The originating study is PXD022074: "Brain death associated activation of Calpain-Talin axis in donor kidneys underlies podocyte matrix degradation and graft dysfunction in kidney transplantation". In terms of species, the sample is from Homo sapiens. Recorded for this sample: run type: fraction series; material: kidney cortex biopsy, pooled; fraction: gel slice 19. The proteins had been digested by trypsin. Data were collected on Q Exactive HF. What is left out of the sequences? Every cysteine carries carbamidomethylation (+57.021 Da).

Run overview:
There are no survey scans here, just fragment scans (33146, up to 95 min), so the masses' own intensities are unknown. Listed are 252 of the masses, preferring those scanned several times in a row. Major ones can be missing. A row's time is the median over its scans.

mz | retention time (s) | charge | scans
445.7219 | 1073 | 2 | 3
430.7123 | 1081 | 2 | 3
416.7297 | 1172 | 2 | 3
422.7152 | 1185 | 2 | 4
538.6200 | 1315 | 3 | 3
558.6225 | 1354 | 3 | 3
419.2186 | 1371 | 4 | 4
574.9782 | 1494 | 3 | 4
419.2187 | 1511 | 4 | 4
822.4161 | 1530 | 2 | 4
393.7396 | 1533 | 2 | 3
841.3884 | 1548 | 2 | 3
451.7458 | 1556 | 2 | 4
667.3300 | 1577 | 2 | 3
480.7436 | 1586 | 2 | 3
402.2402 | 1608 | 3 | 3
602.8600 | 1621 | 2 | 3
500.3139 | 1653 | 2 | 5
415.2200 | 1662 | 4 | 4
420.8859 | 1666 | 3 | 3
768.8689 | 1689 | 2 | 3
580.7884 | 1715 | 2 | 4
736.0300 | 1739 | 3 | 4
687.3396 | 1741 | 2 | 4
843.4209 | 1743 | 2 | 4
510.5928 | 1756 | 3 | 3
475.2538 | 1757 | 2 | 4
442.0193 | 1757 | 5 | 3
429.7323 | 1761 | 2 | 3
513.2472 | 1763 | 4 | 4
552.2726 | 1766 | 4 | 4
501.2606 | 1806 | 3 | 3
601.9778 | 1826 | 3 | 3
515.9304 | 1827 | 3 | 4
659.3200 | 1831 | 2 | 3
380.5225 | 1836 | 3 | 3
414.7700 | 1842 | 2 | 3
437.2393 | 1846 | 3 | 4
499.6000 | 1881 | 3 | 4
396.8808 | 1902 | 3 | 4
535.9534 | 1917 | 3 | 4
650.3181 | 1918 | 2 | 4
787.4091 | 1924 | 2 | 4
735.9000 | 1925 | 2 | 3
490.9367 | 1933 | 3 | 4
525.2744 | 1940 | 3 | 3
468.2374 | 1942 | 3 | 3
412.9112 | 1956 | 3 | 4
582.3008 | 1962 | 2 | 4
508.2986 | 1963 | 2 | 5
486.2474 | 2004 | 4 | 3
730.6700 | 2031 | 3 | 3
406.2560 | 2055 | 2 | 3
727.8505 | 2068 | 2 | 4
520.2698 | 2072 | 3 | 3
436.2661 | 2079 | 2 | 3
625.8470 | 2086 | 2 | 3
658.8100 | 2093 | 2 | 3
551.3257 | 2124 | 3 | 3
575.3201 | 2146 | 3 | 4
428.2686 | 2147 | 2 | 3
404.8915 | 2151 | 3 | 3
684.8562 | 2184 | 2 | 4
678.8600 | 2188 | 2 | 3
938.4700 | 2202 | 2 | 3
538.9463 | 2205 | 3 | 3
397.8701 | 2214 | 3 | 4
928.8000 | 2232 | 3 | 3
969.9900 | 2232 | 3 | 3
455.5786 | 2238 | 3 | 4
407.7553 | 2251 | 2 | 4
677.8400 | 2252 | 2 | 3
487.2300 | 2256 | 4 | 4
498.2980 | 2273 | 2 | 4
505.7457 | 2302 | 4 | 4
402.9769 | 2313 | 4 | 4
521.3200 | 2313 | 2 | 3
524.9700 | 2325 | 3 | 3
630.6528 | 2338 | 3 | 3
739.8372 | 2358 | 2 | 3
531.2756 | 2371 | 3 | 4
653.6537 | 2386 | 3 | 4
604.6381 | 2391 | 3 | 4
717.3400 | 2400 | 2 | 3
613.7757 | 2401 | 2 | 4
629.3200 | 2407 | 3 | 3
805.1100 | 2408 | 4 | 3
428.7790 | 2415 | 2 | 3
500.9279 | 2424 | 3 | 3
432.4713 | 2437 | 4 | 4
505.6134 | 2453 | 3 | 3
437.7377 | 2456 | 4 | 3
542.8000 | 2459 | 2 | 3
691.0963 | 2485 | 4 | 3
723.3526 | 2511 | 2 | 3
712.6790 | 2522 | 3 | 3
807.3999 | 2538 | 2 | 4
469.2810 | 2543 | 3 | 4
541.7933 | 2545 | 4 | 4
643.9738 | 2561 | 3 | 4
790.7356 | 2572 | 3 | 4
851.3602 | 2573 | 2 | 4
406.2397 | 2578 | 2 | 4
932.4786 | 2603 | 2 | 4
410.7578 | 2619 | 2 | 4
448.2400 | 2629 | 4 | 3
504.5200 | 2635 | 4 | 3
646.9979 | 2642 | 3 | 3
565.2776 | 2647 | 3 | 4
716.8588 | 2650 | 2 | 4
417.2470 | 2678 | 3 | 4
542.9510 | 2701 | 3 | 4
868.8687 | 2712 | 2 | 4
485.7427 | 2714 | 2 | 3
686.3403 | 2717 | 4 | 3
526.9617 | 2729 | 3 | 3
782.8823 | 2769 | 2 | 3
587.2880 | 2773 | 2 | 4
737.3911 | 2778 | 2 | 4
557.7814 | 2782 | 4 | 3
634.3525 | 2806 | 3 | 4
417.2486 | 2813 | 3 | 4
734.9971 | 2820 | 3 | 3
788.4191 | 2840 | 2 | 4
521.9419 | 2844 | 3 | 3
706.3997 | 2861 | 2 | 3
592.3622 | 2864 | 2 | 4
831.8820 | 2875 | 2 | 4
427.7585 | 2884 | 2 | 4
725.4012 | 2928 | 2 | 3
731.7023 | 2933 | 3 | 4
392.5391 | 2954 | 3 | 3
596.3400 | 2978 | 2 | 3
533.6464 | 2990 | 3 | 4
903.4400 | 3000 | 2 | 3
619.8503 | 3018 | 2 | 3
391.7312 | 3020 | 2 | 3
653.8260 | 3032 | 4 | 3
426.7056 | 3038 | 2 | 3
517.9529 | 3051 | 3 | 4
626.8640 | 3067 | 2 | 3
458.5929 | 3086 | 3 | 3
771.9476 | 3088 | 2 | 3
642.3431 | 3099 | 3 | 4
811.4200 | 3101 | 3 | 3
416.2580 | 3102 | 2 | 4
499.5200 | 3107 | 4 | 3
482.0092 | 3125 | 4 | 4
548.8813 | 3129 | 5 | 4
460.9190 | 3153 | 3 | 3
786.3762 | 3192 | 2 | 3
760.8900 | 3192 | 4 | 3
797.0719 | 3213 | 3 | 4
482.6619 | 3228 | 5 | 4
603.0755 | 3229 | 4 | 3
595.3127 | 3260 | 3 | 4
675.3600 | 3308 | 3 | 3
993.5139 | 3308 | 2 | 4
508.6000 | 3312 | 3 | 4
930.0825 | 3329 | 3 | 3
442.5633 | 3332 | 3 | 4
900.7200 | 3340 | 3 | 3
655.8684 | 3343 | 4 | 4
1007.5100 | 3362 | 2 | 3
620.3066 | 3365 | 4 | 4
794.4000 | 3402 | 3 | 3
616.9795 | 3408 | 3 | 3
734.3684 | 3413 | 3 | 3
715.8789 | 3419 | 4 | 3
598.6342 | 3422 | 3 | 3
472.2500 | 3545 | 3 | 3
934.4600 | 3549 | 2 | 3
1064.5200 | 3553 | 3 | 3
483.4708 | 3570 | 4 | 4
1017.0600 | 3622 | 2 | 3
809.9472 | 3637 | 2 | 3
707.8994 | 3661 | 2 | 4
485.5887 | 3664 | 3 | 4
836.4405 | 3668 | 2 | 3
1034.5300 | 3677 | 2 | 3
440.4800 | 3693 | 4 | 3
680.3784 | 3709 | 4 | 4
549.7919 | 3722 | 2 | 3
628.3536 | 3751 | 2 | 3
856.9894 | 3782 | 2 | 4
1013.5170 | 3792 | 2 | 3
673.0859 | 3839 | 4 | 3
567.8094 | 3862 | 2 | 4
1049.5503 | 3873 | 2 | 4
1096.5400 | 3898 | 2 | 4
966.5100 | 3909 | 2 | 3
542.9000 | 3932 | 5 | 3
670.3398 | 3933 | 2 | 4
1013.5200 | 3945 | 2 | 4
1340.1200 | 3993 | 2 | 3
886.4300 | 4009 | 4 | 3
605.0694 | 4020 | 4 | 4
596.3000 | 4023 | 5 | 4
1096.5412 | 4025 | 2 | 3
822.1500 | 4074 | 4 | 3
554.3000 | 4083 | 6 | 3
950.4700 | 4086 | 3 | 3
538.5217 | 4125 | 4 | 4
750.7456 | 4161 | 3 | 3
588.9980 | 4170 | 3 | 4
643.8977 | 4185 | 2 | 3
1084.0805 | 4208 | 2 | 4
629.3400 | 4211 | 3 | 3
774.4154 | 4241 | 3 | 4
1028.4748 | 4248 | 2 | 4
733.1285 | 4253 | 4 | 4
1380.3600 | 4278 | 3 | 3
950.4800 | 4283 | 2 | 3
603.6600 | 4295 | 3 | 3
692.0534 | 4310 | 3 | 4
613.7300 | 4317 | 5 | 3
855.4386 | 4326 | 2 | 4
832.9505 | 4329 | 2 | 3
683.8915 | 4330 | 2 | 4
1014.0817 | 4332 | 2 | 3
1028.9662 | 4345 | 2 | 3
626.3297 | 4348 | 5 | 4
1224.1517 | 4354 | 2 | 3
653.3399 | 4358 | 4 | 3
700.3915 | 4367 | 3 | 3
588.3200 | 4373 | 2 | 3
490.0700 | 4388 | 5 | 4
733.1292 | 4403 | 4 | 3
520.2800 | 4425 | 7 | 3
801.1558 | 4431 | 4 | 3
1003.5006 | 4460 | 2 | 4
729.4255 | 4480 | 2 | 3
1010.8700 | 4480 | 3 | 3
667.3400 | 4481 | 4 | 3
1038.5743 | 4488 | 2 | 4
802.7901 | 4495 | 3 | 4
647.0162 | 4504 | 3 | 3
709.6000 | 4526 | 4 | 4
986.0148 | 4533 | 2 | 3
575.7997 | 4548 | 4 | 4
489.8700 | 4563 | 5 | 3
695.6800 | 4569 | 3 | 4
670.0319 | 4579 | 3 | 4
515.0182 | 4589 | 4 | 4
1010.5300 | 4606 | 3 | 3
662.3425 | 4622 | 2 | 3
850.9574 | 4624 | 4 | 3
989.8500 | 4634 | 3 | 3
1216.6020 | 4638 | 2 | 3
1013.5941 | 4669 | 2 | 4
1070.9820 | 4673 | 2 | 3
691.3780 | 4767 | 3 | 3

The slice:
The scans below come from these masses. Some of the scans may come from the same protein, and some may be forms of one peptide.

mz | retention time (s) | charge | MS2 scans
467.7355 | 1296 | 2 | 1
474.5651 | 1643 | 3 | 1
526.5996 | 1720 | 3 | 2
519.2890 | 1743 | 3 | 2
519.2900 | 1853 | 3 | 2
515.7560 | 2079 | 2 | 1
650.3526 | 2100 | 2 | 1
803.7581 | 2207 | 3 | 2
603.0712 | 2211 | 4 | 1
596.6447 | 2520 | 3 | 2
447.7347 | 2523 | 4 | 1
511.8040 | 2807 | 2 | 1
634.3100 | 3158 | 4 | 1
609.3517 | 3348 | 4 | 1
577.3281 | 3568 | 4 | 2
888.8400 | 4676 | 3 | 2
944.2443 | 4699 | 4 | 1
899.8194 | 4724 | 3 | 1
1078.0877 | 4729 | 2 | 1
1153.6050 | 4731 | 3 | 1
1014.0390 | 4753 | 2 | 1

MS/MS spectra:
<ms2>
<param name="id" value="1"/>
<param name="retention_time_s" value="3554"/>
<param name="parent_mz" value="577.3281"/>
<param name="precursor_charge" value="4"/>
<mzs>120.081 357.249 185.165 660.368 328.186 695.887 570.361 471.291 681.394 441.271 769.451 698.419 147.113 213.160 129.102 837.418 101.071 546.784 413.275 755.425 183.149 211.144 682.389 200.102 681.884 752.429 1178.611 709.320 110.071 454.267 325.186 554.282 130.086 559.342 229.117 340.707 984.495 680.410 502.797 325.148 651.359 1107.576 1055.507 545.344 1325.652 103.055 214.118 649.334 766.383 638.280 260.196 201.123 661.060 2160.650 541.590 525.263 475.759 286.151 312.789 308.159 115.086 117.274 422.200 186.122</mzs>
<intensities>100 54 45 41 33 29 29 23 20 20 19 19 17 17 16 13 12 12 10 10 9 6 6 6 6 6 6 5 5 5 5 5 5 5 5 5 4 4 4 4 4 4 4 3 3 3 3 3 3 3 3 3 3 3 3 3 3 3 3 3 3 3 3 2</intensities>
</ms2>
Peptide: IVDLIKGQHLSDAFAQVNPLK - confident
Assigned peaks:
y1 +K 147.113
y2 +L 260.196
y3 +P 357.249
y4 +N 471.291
y5 +V 570.361
y6 +Q 698.419
y7 +A 769.451
b2 +IV 213.160
b3 +D 328.186
b4 +L 441.271
b9(2+) 502.797
b10(2+) +L 559.342
b12(2+) +SD 660.368
b13(2+) +A 695.887
y1-18 129.102
y1-17 130.086
y4-17 454.267
y6-17 681.394
y7-17 752.429
b12-18(2+) 651.359
a2 185.165
a4 413.275
int(PL-28) 183.149
int(KG) 186.122
int(AQ) 200.102
int(LS) 201.123
int(PL) 211.144
int(VN) 214.118
int(DL) 229.117
int(NPL) 325.186
Imm-Q 101.071
Imm-H 110.071
Imm-F 120.081

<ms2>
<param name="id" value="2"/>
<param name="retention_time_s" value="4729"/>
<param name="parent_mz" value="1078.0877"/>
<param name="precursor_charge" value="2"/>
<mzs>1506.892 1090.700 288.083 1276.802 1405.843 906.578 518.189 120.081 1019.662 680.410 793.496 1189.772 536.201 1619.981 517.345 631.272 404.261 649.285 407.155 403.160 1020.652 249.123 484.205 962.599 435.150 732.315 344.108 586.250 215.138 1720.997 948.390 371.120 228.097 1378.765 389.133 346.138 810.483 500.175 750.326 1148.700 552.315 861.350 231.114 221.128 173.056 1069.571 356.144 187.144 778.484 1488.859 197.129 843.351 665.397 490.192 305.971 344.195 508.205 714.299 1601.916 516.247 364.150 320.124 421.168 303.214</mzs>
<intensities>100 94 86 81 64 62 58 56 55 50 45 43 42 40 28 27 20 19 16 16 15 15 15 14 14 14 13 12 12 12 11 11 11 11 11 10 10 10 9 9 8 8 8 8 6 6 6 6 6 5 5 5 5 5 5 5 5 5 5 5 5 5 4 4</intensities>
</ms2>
Peptide: DGDFTLTESVAILLYLTRK - confident
Assigned peaks:
y2 +RK 303.214
y3 +T 404.261
y4 +L 517.345
y5 +Y 680.410
y6 +L 793.496
y7 +L 906.578
y8 +I 1019.662
y9 +A 1090.700
y10 +V 1189.772
y11 +S 1276.802
y12 +E 1405.843
y13 +T 1506.892
y14 +L 1619.981
y14(2+) 810.483
b2 +DG 173.056
b3 +D 288.083
b4 +F 435.150
b5 +T 536.201
b6 +L 649.285
b7 +T 750.326
b5-18 518.189
b6-18 631.272
b7-18 732.315
b9-18 948.390
a4 407.155
a5 508.205
prec-17(2+) 1069.571
int(TL-28) 187.144
int(TL-18) 197.129
int(TL) 215.138
int(FT-28) 221.128
int(FT-18) 231.114
int(FT) 249.123
int(GDF) 320.124
int(DFT-18) 346.138
int(DFT) 364.150
Imm-F 120.081

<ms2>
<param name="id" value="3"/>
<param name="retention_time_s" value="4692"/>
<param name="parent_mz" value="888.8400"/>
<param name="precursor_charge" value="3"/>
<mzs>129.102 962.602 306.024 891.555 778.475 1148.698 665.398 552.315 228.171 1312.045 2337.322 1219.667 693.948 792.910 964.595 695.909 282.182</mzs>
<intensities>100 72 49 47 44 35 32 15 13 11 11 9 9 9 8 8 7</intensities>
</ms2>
Peptide: KVPALKDGDFTLTESVAILLYLTR as its M+1 isotope - fairly confident
Assigned peaks:
y4 552.315
y5 +L 665.398
y6 +L 778.475
y7 +I 891.555
y8 +A 962.602
y10 +SV 1148.698
b2 +KV 228.171
b15-18(2+) 792.910
int(PAL) 282.182

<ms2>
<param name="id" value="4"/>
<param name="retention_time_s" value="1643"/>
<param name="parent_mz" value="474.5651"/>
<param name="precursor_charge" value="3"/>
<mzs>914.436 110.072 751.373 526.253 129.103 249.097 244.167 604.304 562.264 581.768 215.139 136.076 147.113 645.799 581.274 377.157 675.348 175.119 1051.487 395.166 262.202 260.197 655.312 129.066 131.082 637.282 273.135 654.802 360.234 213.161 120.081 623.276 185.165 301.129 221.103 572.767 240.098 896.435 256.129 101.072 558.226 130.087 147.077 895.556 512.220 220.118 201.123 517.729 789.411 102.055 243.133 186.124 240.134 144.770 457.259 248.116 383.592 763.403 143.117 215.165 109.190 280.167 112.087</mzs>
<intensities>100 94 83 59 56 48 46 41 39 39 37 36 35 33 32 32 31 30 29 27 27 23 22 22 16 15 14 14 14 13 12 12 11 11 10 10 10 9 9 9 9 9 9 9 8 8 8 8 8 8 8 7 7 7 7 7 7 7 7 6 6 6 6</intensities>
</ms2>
Peptide: IEQHYFEDRGK - confident
Assigned peaks:
y1 +K 147.113
y3 +RG 360.234
y5 +ED 604.304
y6 +F 751.373
y7 +Y 914.436
y8 +H 1051.487
y8(2+) 526.253
y10(2+) +EQ 654.802
b2 +IE 243.133
y1-18 129.103
y1-17 130.087
y2-18 186.124
y9-18(2+) 581.274
y9-17(2+) 581.768
y10-18(2+) 645.799
a2 215.139
int(HY-28) 273.135
int(HY) 301.129
int(EQH-18) 377.157
int(EQH) 395.166
int(EQHY) 558.226
Imm-Q 101.072
Imm-E 102.055
Imm-H 110.072
Imm-R-17 112.087
Imm-F 120.081
Imm-Y 136.076

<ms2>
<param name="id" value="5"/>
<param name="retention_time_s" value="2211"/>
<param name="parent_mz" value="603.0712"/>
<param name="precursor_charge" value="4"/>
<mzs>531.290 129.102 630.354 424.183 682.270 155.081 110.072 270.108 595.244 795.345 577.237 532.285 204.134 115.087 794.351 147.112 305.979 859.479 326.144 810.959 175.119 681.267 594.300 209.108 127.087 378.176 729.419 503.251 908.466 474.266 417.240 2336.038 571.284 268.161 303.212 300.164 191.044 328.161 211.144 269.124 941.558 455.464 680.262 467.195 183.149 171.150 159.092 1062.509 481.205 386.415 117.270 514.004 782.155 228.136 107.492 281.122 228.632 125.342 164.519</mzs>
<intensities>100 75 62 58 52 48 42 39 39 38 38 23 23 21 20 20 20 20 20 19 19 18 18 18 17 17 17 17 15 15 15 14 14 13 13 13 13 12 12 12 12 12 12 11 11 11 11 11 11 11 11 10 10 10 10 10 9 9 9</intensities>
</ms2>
Peptide: GGGPGPGDPPPSETHKLVVVGGGGVGK - fairly confident
Assigned peaks:
y1 +K 147.112
y2 +G 204.134
y5 +GGV 417.240
y6 +G 474.266
y7 +G 531.290
y8 +V 630.354
y9 +V 729.419
y17(2+) 810.959
y18(2+) +P 859.479
b4 269.124
b5 +G 326.144
b8 +PGD 595.244
y1-18 129.102
b8-18 577.237
int(PGD) 270.108
int(PGPGD) 424.183
Imm-H 110.072

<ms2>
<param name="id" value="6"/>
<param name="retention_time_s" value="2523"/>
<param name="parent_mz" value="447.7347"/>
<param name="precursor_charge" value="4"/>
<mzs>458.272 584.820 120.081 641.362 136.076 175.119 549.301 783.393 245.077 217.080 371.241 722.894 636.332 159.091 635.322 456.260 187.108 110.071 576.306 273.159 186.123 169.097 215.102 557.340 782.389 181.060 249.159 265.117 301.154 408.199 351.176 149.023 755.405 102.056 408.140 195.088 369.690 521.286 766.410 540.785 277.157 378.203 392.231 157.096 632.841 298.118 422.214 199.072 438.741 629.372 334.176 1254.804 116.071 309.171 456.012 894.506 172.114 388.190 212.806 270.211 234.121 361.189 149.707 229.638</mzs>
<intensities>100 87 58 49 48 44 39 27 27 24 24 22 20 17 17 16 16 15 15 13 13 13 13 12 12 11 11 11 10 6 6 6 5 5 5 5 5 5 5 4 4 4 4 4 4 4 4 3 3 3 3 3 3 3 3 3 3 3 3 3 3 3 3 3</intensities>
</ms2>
Peptide: VDEYLAWQHTTLRR - confident
Assigned peaks:
y1 +R 175.119
y6(2+) 392.231
y7(2+) +Q 456.260
y8(2+) +W 549.301
y9(2+) +A 584.820
y10(2+) +L 641.362
y11(2+) +Y 722.894
b2 +VD 215.102
y5-17 629.372
y8-17(2+) 540.785
y9-17(2+) 576.306
a2 187.108
int(DE-28) 217.080
int(DE) 245.077
int(YL-28) 249.159
int(YL) 277.157
int(DEY) 408.140
Imm-E 102.056
Imm-H 110.071
Imm-Y 136.076
Imm-W 159.091
Likely interfering peptide: NVHGINFVSPVR, charge 3, m/z 446.91; its peaks: b3 351.176, y3 371.241, b4 408.199, y4 458.272, b5 521.286, y5 557.340, b6 635.322, b7 782.389

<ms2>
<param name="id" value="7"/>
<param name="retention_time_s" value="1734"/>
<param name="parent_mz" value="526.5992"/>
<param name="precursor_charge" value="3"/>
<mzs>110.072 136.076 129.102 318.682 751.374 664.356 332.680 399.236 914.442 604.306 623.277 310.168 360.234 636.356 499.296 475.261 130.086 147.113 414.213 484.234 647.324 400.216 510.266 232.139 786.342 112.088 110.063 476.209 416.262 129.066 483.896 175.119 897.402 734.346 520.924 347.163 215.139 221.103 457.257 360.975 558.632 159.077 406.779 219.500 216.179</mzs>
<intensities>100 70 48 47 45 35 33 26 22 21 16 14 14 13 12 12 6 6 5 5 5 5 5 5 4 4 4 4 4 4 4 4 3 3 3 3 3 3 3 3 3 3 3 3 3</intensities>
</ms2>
Compared with scan 4, this peptide measures about 156.10 Da heavier. Recurring here: that scan's y1, y3, y5, y6 and y7. Moved by the same mass: scan 4's b2 to 399.236 (b3 here).
Peptide: RIEQHYFEDRGK - confident
Assigned peaks:
y1 +K 147.113
y3 +RG 360.234
y4 +D 475.261
y5 +E 604.306
y6 +F 751.374
y7 +Y 914.442
b3 +RIE 399.236
b5 +QH 664.356
b5(2+) 332.680
b6(2+) +Y 414.213
y1-18 129.102
y1-17 130.086
y4-18 457.257
y6-17 734.346
b4-17 510.266
b5-17 647.324
a5 636.356
prec-17(3+) 520.924
Imm-H 110.072
Imm-R-17 112.088
Imm-Y 136.076

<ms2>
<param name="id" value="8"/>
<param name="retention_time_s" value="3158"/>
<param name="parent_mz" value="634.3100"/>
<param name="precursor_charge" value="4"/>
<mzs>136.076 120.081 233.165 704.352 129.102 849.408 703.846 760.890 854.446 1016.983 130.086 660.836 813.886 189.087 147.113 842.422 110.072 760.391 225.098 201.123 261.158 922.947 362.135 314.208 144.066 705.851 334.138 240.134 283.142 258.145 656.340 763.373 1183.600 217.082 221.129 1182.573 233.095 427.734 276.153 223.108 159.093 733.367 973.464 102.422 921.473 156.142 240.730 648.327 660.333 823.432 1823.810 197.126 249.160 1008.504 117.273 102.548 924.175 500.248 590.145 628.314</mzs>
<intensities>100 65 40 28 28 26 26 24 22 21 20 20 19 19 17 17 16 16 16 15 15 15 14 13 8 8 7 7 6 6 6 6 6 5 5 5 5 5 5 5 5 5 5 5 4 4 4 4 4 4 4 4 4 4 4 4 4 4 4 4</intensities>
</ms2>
Peptide: unknown

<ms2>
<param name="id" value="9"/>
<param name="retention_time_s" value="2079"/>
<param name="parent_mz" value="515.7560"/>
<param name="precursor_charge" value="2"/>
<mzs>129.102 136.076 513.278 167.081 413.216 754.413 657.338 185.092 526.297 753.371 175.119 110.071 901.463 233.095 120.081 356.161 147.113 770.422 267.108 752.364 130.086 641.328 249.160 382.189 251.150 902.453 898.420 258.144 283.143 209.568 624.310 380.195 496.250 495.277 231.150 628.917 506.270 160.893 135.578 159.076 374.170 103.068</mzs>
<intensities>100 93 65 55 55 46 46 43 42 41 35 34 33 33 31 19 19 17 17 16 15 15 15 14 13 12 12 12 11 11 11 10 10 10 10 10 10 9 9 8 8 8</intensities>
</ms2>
Peptide: EMLMLHEK - confident
Assigned peaks:
y1 +K 147.113
y3 +HE 413.216
y4 +L 526.297
y5 +M 657.338
y6 +L 770.422
y7 +M 901.463
b3 +EML 374.170
y1-18 129.102
y1-17 130.086
y2-18 258.144
b3-18 356.161
a2 233.095
int(LHE) 380.195
int(MLH) 382.189
int(LMLH) 495.277
Imm-H 110.071

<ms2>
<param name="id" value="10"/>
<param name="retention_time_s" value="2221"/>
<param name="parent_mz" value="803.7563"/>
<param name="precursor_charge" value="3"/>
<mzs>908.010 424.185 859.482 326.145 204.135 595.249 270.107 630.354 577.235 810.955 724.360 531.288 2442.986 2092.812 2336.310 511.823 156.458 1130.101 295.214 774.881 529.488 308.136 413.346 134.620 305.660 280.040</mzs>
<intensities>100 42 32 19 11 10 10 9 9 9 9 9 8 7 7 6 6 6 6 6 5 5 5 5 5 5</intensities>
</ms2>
Same neutral mass as scan 5, at another charge and at about the same time. The peaks in common include that scan's b5, b8, y2, y7, y8, y17(2+) and y18(2+).
Peptide: GGGPGPGDPPPSETHKLVVVGGGGVGK - fairly confident
Assigned peaks:
y2 +GK 204.135
y7 531.288
y8 +V 630.354
y17(2+) 810.955
y18(2+) +P 859.482
y19(2+) +P 908.010
b5 326.145
b8 +PGD 595.249
b5-18 308.136
b8-18 577.235
int(PGD) 270.107
int(PGPGD) 424.185

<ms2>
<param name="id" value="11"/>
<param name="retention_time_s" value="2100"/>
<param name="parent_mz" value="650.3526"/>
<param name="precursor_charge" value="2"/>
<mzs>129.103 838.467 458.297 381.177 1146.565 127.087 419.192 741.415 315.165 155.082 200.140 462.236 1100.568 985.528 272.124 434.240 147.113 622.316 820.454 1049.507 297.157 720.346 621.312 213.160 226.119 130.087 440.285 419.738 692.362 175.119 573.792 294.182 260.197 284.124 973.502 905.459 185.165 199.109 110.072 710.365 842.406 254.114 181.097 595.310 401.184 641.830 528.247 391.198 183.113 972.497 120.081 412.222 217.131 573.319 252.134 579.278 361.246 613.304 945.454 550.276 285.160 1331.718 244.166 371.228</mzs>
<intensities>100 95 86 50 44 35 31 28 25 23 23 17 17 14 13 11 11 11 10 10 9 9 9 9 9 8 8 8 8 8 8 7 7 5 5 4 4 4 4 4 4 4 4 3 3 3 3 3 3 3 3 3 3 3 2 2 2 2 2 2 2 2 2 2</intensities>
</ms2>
Peptide: AKDFPPADPTIK - confident
Assigned peaks:
y1 +K 147.113
y2 +I 260.197
y3 +T 361.246
y4 +P 458.297
y5 +D 573.319
y7 +PA 741.415
y8 +P 838.467
y8(2+) 419.738
y9 +F 985.528
y10 +D 1100.568
b2 +AK 200.140
b3 +D 315.165
b4 +F 462.236
b8 842.406
y1-18 129.103
y1-17 130.087
y4-18 440.285
y8-18 820.454
b2-17 183.113
b3-18 297.157
a4 434.240
prec-17(2+) 641.830
int(PT-18) 181.097
int(PT) 199.109
int(PAD) 284.124
int(PPAD) 381.177
int(KDF) 391.198
int(PPADPT) 579.278
int(PADPTI) 595.310
Imm-F 120.081

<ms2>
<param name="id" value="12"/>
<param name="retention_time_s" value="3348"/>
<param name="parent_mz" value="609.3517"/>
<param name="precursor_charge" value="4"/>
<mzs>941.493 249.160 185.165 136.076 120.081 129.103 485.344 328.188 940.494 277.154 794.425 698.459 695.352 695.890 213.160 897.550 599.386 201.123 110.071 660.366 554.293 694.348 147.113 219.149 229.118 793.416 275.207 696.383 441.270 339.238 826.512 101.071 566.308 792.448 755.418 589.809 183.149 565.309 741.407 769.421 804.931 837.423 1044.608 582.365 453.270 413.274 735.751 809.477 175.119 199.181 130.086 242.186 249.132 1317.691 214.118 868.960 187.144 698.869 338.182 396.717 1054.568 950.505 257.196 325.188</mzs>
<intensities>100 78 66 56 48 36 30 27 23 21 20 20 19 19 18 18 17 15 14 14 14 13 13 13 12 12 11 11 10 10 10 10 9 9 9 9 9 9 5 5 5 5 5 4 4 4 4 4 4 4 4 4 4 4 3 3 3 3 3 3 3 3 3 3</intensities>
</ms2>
Relative to scan 1, the neutral mass is about 128.09 Da heavier. The peaks in common include scan 1's b2, b3, b4, b12(2+), b13(2+) and y1. Moved by the same mass: scan 1's y3 to 485.344 (y4 here), y4 to 599.386 (y5 here), y5 to 698.459 (y6 here), y6 to 826.512 (y7 here), y7 to 897.550 (y8 here).
Peptide: IVDLIKGQHLSDAFAQVNPLKK - confident
Assigned peaks:
y1 +K 147.113
y2 +K 275.207
y4 +PL 485.344
y5 +N 599.386
y6 +V 698.459
y7 +Q 826.512
y8 +A 897.550
y9 +F 1044.608
y20(3+) 741.407
b2 +IV 213.160
b3 +D 328.188
b4 +L 441.270
b12(2+) 660.366
b13(2+) +A 695.890
b14(2+) +F 769.421
b15(2+) +A 804.931
b16(2+) +Q 868.960
y1-18 129.103
y1-17 130.086
y2-18 257.196
y5-17 582.365
y7-17 809.477
a2 185.165
a4 413.274
int(NPL) 325.188
int(HLS) 338.182
int(PLK) 339.238
Imm-Q 101.071
Imm-H 110.071
Imm-F 120.081

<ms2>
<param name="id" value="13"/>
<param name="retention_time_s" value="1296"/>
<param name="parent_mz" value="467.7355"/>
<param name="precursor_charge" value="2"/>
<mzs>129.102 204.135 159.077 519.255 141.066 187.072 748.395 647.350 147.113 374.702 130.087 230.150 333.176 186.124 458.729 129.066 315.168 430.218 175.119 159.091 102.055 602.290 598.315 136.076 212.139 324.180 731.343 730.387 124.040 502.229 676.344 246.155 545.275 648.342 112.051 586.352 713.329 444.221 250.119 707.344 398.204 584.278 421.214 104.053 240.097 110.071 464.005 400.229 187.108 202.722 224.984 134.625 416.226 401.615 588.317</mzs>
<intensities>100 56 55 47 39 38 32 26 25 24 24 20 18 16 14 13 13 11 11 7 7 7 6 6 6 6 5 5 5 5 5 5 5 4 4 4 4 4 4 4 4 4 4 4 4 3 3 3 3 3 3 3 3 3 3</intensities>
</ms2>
Peptide: GETKWEGK - confident
Assigned peaks:
y1 +K 147.113
y2 +G 204.135
y3 +E 333.176
y4 +W 519.255
y5 +K 647.350
y5(2+) 324.180
y6 +T 748.395
y6(2+) 374.702
b2 +GE 187.072
b5 +TKW 602.290
b6 +E 731.343
y1-18 129.102
y1-17 130.087
y2-18 186.124
y2-17 187.108
y3-18 315.168
y4-17 502.229
y6-18 730.387
y7-18(2+) 430.218
b4-18 398.204
b5-18 584.278
b6-18 713.329
a2 159.077
prec-18(2+) 458.729
int(TK-18) 212.139
int(TK) 230.150
int(TKW) 416.226
int(KWE) 444.221
Imm-E 102.055
Imm-W 159.091

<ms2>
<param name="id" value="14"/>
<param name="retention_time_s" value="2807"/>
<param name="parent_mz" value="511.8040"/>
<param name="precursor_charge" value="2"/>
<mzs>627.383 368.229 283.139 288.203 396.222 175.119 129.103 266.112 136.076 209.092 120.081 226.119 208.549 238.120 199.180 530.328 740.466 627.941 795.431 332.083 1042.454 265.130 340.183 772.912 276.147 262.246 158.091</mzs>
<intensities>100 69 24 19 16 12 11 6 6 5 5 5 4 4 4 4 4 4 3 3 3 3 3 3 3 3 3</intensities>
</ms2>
Peptide: KN[Ammonia-loss]GIPLELR - leaning
Assigned peaks:
y1 +R 175.119
y2 +L 288.203
y4 +LE 530.328
y5 +P 627.383
y6 +I 740.466
b2 +KN[Ammonia-loss] 226.119
b3 +G 283.139
b4 +I 396.222
y1-17 158.091
b2-17 209.092
b3-18 265.130
b3-17 266.112
a4 368.229

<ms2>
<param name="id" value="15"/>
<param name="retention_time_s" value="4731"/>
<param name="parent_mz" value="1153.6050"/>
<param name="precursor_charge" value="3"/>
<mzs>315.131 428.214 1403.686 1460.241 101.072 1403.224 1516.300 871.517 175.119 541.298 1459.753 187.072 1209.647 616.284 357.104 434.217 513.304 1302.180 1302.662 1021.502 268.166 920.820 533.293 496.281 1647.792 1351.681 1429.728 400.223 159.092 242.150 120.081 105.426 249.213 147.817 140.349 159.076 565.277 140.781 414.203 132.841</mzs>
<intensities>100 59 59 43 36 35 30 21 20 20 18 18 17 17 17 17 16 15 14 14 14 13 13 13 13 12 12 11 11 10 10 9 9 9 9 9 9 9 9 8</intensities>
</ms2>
Peptide: GEQILLSDNAASLAVQAFLQMCNLPIKVVCR - fairly confident
Assigned peaks:
y1 +R 175.119
y3 +VC 434.217
y4 +V 533.293
y7 +PIK 871.517
y21(2+) 1209.647
y23(2+) +NA 1302.180
y25(2+) +SD 1403.224
y26(2+) +L 1459.753
y27(2+) +L 1516.300
b2 +GE 187.072
b3 +Q 315.131
b4 +I 428.214
b5 +L 541.298
a2 159.076
a4 400.223
a5 513.304
int(QI) 242.150
Imm-Q 101.072
Imm-F 120.081

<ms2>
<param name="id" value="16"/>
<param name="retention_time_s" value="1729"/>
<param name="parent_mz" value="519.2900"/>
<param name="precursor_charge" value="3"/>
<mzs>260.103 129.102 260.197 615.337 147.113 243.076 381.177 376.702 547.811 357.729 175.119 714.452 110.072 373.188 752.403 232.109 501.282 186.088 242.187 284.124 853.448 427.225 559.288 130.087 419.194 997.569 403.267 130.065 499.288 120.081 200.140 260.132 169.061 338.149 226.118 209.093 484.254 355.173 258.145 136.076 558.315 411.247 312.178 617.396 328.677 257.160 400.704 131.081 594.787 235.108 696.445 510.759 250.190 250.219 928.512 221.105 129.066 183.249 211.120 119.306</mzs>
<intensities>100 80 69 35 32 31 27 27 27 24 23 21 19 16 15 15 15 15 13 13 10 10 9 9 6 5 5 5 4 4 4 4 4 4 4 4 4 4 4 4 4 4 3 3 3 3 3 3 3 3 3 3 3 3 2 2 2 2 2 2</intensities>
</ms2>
Compared with scan 11, the neutral mass is about 256.16 Da heavier. Shared peaks include that scan's b2 and y1. Shifted by that mass, divided by the ion's charge: scan 11's y3 to 617.396 (y5 here), y4 to 714.452 (y6 here), y7 to 997.569 (y9 here), y8(2+) to 547.811 (y10(2+) here).
Peptide: AKDFPPADPTIKQK - confident
Assigned peaks:
y1 +K 147.113
y3 +KQ 403.267
y5 +TI 617.396
y6 +P 714.452
y6(2+) 357.729
y9 +PAD 997.569
y9(2+) 499.288
y10(2+) +P 547.811
b2 +AK 200.140
b5 +DFP 559.288
b6(2+) +P 328.677
y1-18 129.102
y1-17 130.087
y2-18 257.160
y2-17 258.145
y6-18 696.445
int(PAD) 284.124
int(PPAD) 381.177
Imm-F 120.081

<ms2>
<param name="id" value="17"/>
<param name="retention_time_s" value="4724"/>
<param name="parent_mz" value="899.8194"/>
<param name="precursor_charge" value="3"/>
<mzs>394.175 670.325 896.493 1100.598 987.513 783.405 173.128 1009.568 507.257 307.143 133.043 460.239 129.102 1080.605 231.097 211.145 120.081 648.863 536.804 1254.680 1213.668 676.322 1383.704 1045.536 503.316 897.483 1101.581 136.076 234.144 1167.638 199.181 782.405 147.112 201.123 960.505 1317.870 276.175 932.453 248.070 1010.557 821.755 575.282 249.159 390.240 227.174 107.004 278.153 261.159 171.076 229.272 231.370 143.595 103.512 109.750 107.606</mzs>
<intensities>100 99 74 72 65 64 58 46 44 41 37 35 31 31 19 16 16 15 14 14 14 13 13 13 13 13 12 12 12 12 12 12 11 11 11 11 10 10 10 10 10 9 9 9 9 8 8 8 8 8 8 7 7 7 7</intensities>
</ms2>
Peptide: LPTLKDGDFILTESSAILIYLSCK - confident
Assigned peaks:
y1 +K 147.112
y2 +C 307.143
y3 +S 394.175
y4 +L 507.257
y5 +Y 670.325
y6 +I 783.405
y7 +L 896.493
y8 +I 1009.568
y9 +A 1080.605
y10 +S 1167.638
y11 +S 1254.680
y12 +E 1383.704
b2 +LP 211.145
b9 987.513
b10 +I 1100.598
b11 +L 1213.668
y1-18 129.102
b12-18(2+) 648.863
int(LS-28) 173.128
int(IL-28) 199.181
int(LS) 201.123
int(IL) 227.174
int(TE) 231.097
int(SC) 248.070
int(FI) 261.159
int(LIY) 390.240
Imm-F 120.081
Imm-C(cam) 133.043
Imm-Y 136.076

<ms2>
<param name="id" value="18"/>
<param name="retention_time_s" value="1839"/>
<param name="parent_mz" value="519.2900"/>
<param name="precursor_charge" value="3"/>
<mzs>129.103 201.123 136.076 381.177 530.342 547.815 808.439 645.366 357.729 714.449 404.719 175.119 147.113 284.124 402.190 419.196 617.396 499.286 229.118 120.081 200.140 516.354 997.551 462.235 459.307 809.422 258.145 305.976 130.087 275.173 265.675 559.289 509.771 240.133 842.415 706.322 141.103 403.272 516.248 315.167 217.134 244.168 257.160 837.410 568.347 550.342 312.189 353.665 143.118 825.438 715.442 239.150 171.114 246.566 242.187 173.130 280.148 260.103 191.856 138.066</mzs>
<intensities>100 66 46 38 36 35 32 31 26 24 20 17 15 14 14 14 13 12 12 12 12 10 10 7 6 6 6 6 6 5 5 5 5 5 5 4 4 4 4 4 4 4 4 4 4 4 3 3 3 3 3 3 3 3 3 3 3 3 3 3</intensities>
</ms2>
The same precursor as scan 16, but 2 min later. Shared peaks include scan 16's y1, y3, y5, y6, y6(2+), y9, y9(2+) and y10(2+).
Peptide: AKDFPPADPTIKQK - confident
Assigned peaks:
y1 +K 147.113
y2 +Q 275.173
y3 +K 403.272
y4 +I 516.354
y5 +T 617.396
y6 +P 714.449
y6(2+) 357.729
y9 +PAD 997.551
y9(2+) 499.286
y10(2+) +P 547.815
b2 +AK 200.140
b3 +D 315.167
b4 +F 462.235
b5 +P 559.289
b5(2+) 280.148
b8 +PAD 842.415
y1-18 129.103
y1-17 130.087
y2-18 257.160
y2-17 258.145
int(PAD) 284.124
int(PPAD) 381.177
int(PTIKQ) 568.347
Imm-F 120.081

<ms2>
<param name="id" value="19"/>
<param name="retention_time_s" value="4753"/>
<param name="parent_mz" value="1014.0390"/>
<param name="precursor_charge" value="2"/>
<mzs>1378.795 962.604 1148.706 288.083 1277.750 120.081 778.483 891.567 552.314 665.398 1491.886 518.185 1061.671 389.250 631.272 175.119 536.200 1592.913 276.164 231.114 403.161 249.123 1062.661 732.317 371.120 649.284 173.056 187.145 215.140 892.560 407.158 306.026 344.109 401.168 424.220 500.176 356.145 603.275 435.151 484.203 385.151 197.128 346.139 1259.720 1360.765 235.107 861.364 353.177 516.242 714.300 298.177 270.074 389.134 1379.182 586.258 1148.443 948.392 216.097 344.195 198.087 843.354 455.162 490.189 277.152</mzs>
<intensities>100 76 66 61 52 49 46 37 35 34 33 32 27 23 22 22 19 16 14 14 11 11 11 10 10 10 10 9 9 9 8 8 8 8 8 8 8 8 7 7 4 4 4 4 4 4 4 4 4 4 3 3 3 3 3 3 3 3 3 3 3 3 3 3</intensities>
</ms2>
Relative to scan 2, this peptide measures about 128.10 Da lighter. Shared peaks include scan 2's b2, b3, b4, b5 and b6. Shifted by that mass: scan 2's y2 to 175.119 (y1 here), y3 to 276.164 (y2 here), y4 to 389.250 (y3 here), y5 to 552.314 (y4 here), y6 to 665.398 (y5 here).
Peptide: DGDFTLTESVAILLYLTR - confident
Assigned peaks:
y1 +R 175.119
y2 +T 276.164
y3 +L 389.250
y4 +Y 552.314
y5 +L 665.398
y6 +L 778.483
y7 +I 891.567
y8 +A 962.604
y9 +V 1061.671
y10 +S 1148.706
y11 +E 1277.750
y12 +T 1378.795
y13 +L 1491.886
y14 +T 1592.913
b2 +DG 173.056
b3 +D 288.083
b4 +F 435.151
b5 +T 536.200
b6 +L 649.284
b3-18 270.074
b5-18 518.185
b6-18 631.272
b7-18 732.317
b8-18 861.364
b9-18 948.392
a4 407.158
int(TL-28) 187.145
int(TL-18) 197.128
int(TL) 215.140
int(FT-18) 231.114
int(FT) 249.123
int(LY) 277.152
Imm-F 120.081

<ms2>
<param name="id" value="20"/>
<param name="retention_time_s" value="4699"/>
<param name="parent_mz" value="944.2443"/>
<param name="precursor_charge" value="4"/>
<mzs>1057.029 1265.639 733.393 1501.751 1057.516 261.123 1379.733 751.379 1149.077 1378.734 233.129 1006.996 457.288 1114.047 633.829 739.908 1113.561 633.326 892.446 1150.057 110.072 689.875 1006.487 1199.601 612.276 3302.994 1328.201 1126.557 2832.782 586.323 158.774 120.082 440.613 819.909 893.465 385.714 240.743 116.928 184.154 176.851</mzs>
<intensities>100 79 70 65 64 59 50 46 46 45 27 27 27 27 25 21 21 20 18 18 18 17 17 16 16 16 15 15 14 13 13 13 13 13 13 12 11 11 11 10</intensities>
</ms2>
Peptide: [Acetyl]-AFLTGPHISLADLVAITELMHPVGAGCQVFEGRPK - doubtful
Assigned peaks:
y4 457.288
y5 +E 586.323
y6 +F 733.393
y14 1501.751
y14(2+) 751.379
y15(2+) +H 819.909
y18(2+) +ELM 1006.487
y19(2+) +T 1057.029
y20(2+) +I 1113.561
y21(2+) +A 1149.077
b2 +[Acetyl]-AF 261.123
b12 1265.639
b12(2+) 633.326
b13 +L 1378.734
b13(2+) 689.875
a2 233.129
Imm-H 110.072
Imm-F 120.082
b12(2+) 13C 633.829
y18(2+) 13C 1006.996
b13 13C 1379.733

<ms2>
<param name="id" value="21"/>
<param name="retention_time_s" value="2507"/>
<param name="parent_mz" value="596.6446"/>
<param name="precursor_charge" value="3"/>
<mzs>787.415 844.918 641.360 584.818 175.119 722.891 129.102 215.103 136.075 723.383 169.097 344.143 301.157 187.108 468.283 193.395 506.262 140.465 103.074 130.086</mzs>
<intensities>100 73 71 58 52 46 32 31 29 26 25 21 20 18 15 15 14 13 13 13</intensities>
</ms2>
The same neutral mass as scan 6, at another charge and at about the same time. The peaks in common include that scan's b2, y1, y9(2+), y10(2+) and y11(2+).
Peptide: VDEYLAWQHTTLRR - fairly confident
Assigned peaks:
y1 +R 175.119
y9(2+) 584.818
y10(2+) +L 641.360
y11(2+) +Y 722.891
y12(2+) +E 787.415
y13(2+) +D 844.918
b2 +VD 215.103
b3 +E 344.143
a2 187.108
Imm-Y 136.075

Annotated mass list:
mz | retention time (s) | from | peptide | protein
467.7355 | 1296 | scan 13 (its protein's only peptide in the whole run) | GETKWEGK | C4orf33 (rests on one peptide)
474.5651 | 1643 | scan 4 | IEQHYFEDRGK | MTX2
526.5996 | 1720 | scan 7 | RIEQHYFEDRGK | MTX2
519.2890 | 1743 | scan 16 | AKDFPPADPTIKQK | GSTT1
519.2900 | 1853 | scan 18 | AKDFPPADPTIKQK | GSTT1
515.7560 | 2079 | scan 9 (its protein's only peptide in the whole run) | EMLMLHEK | BLOC1S6 (rests on one peptide)
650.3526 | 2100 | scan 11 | AKDFPPADPTIK | GSTT1
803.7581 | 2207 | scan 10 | GGGPGPGDPPPSETHKLVVVGGGGVGK | RRAS
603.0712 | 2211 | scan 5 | GGGPGPGDPPPSETHKLVVVGGGGVGK | RRAS
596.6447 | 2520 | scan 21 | VDEYLAWQHTTLRR | GSTT1
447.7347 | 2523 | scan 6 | VDEYLAWQHTTLRR | GSTT1
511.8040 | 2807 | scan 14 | KN[Ammonia-loss]GIPLELR (uncertain) | GSTT2B (or a close relative), if the peptide is right
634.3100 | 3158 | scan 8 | unassigned | -
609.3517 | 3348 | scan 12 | IVDLIKGQHLSDAFAQVNPLKK | GSTT1
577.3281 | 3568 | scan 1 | IVDLIKGQHLSDAFAQVNPLK | GSTT1
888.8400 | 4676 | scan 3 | KVPALKDGDFTLTESVAILLYLTR as its M+1 isotope | GSTT1
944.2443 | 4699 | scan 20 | [Acetyl]-AFLTGPHISLADLVAITELMHPVGAGCQVFEGRPK (only a guess) | GSTT1, if the peptide is right
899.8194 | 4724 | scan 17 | LPTLKDGDFILTESSAILIYLSCK | GSTT2B (or a close relative)
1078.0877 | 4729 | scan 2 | DGDFTLTESVAILLYLTRK | GSTT1
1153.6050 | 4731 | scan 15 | GEQILLSDNAASLAVQAFLQMCNLPIKVVCR | MTX2
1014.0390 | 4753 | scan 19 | DGDFTLTESVAILLYLTR | GSTT1

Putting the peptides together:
- Scans 1, 2, 3, 6, 11, 12, 16, 18, 19 and 21: 8 peptides of Glutathione S-transferase theta-1 (GSTT1, P30711). These scans cover residues 32-77, 95-108 and 217-230 of its 240 residues. Scan 20 may belong here too.
- Scans 4, 7 and 15: 3 peptides of Metaxin-2 (MTX2, O75431). These scans cover residues 30-60 and 248-259 of its 263 residues.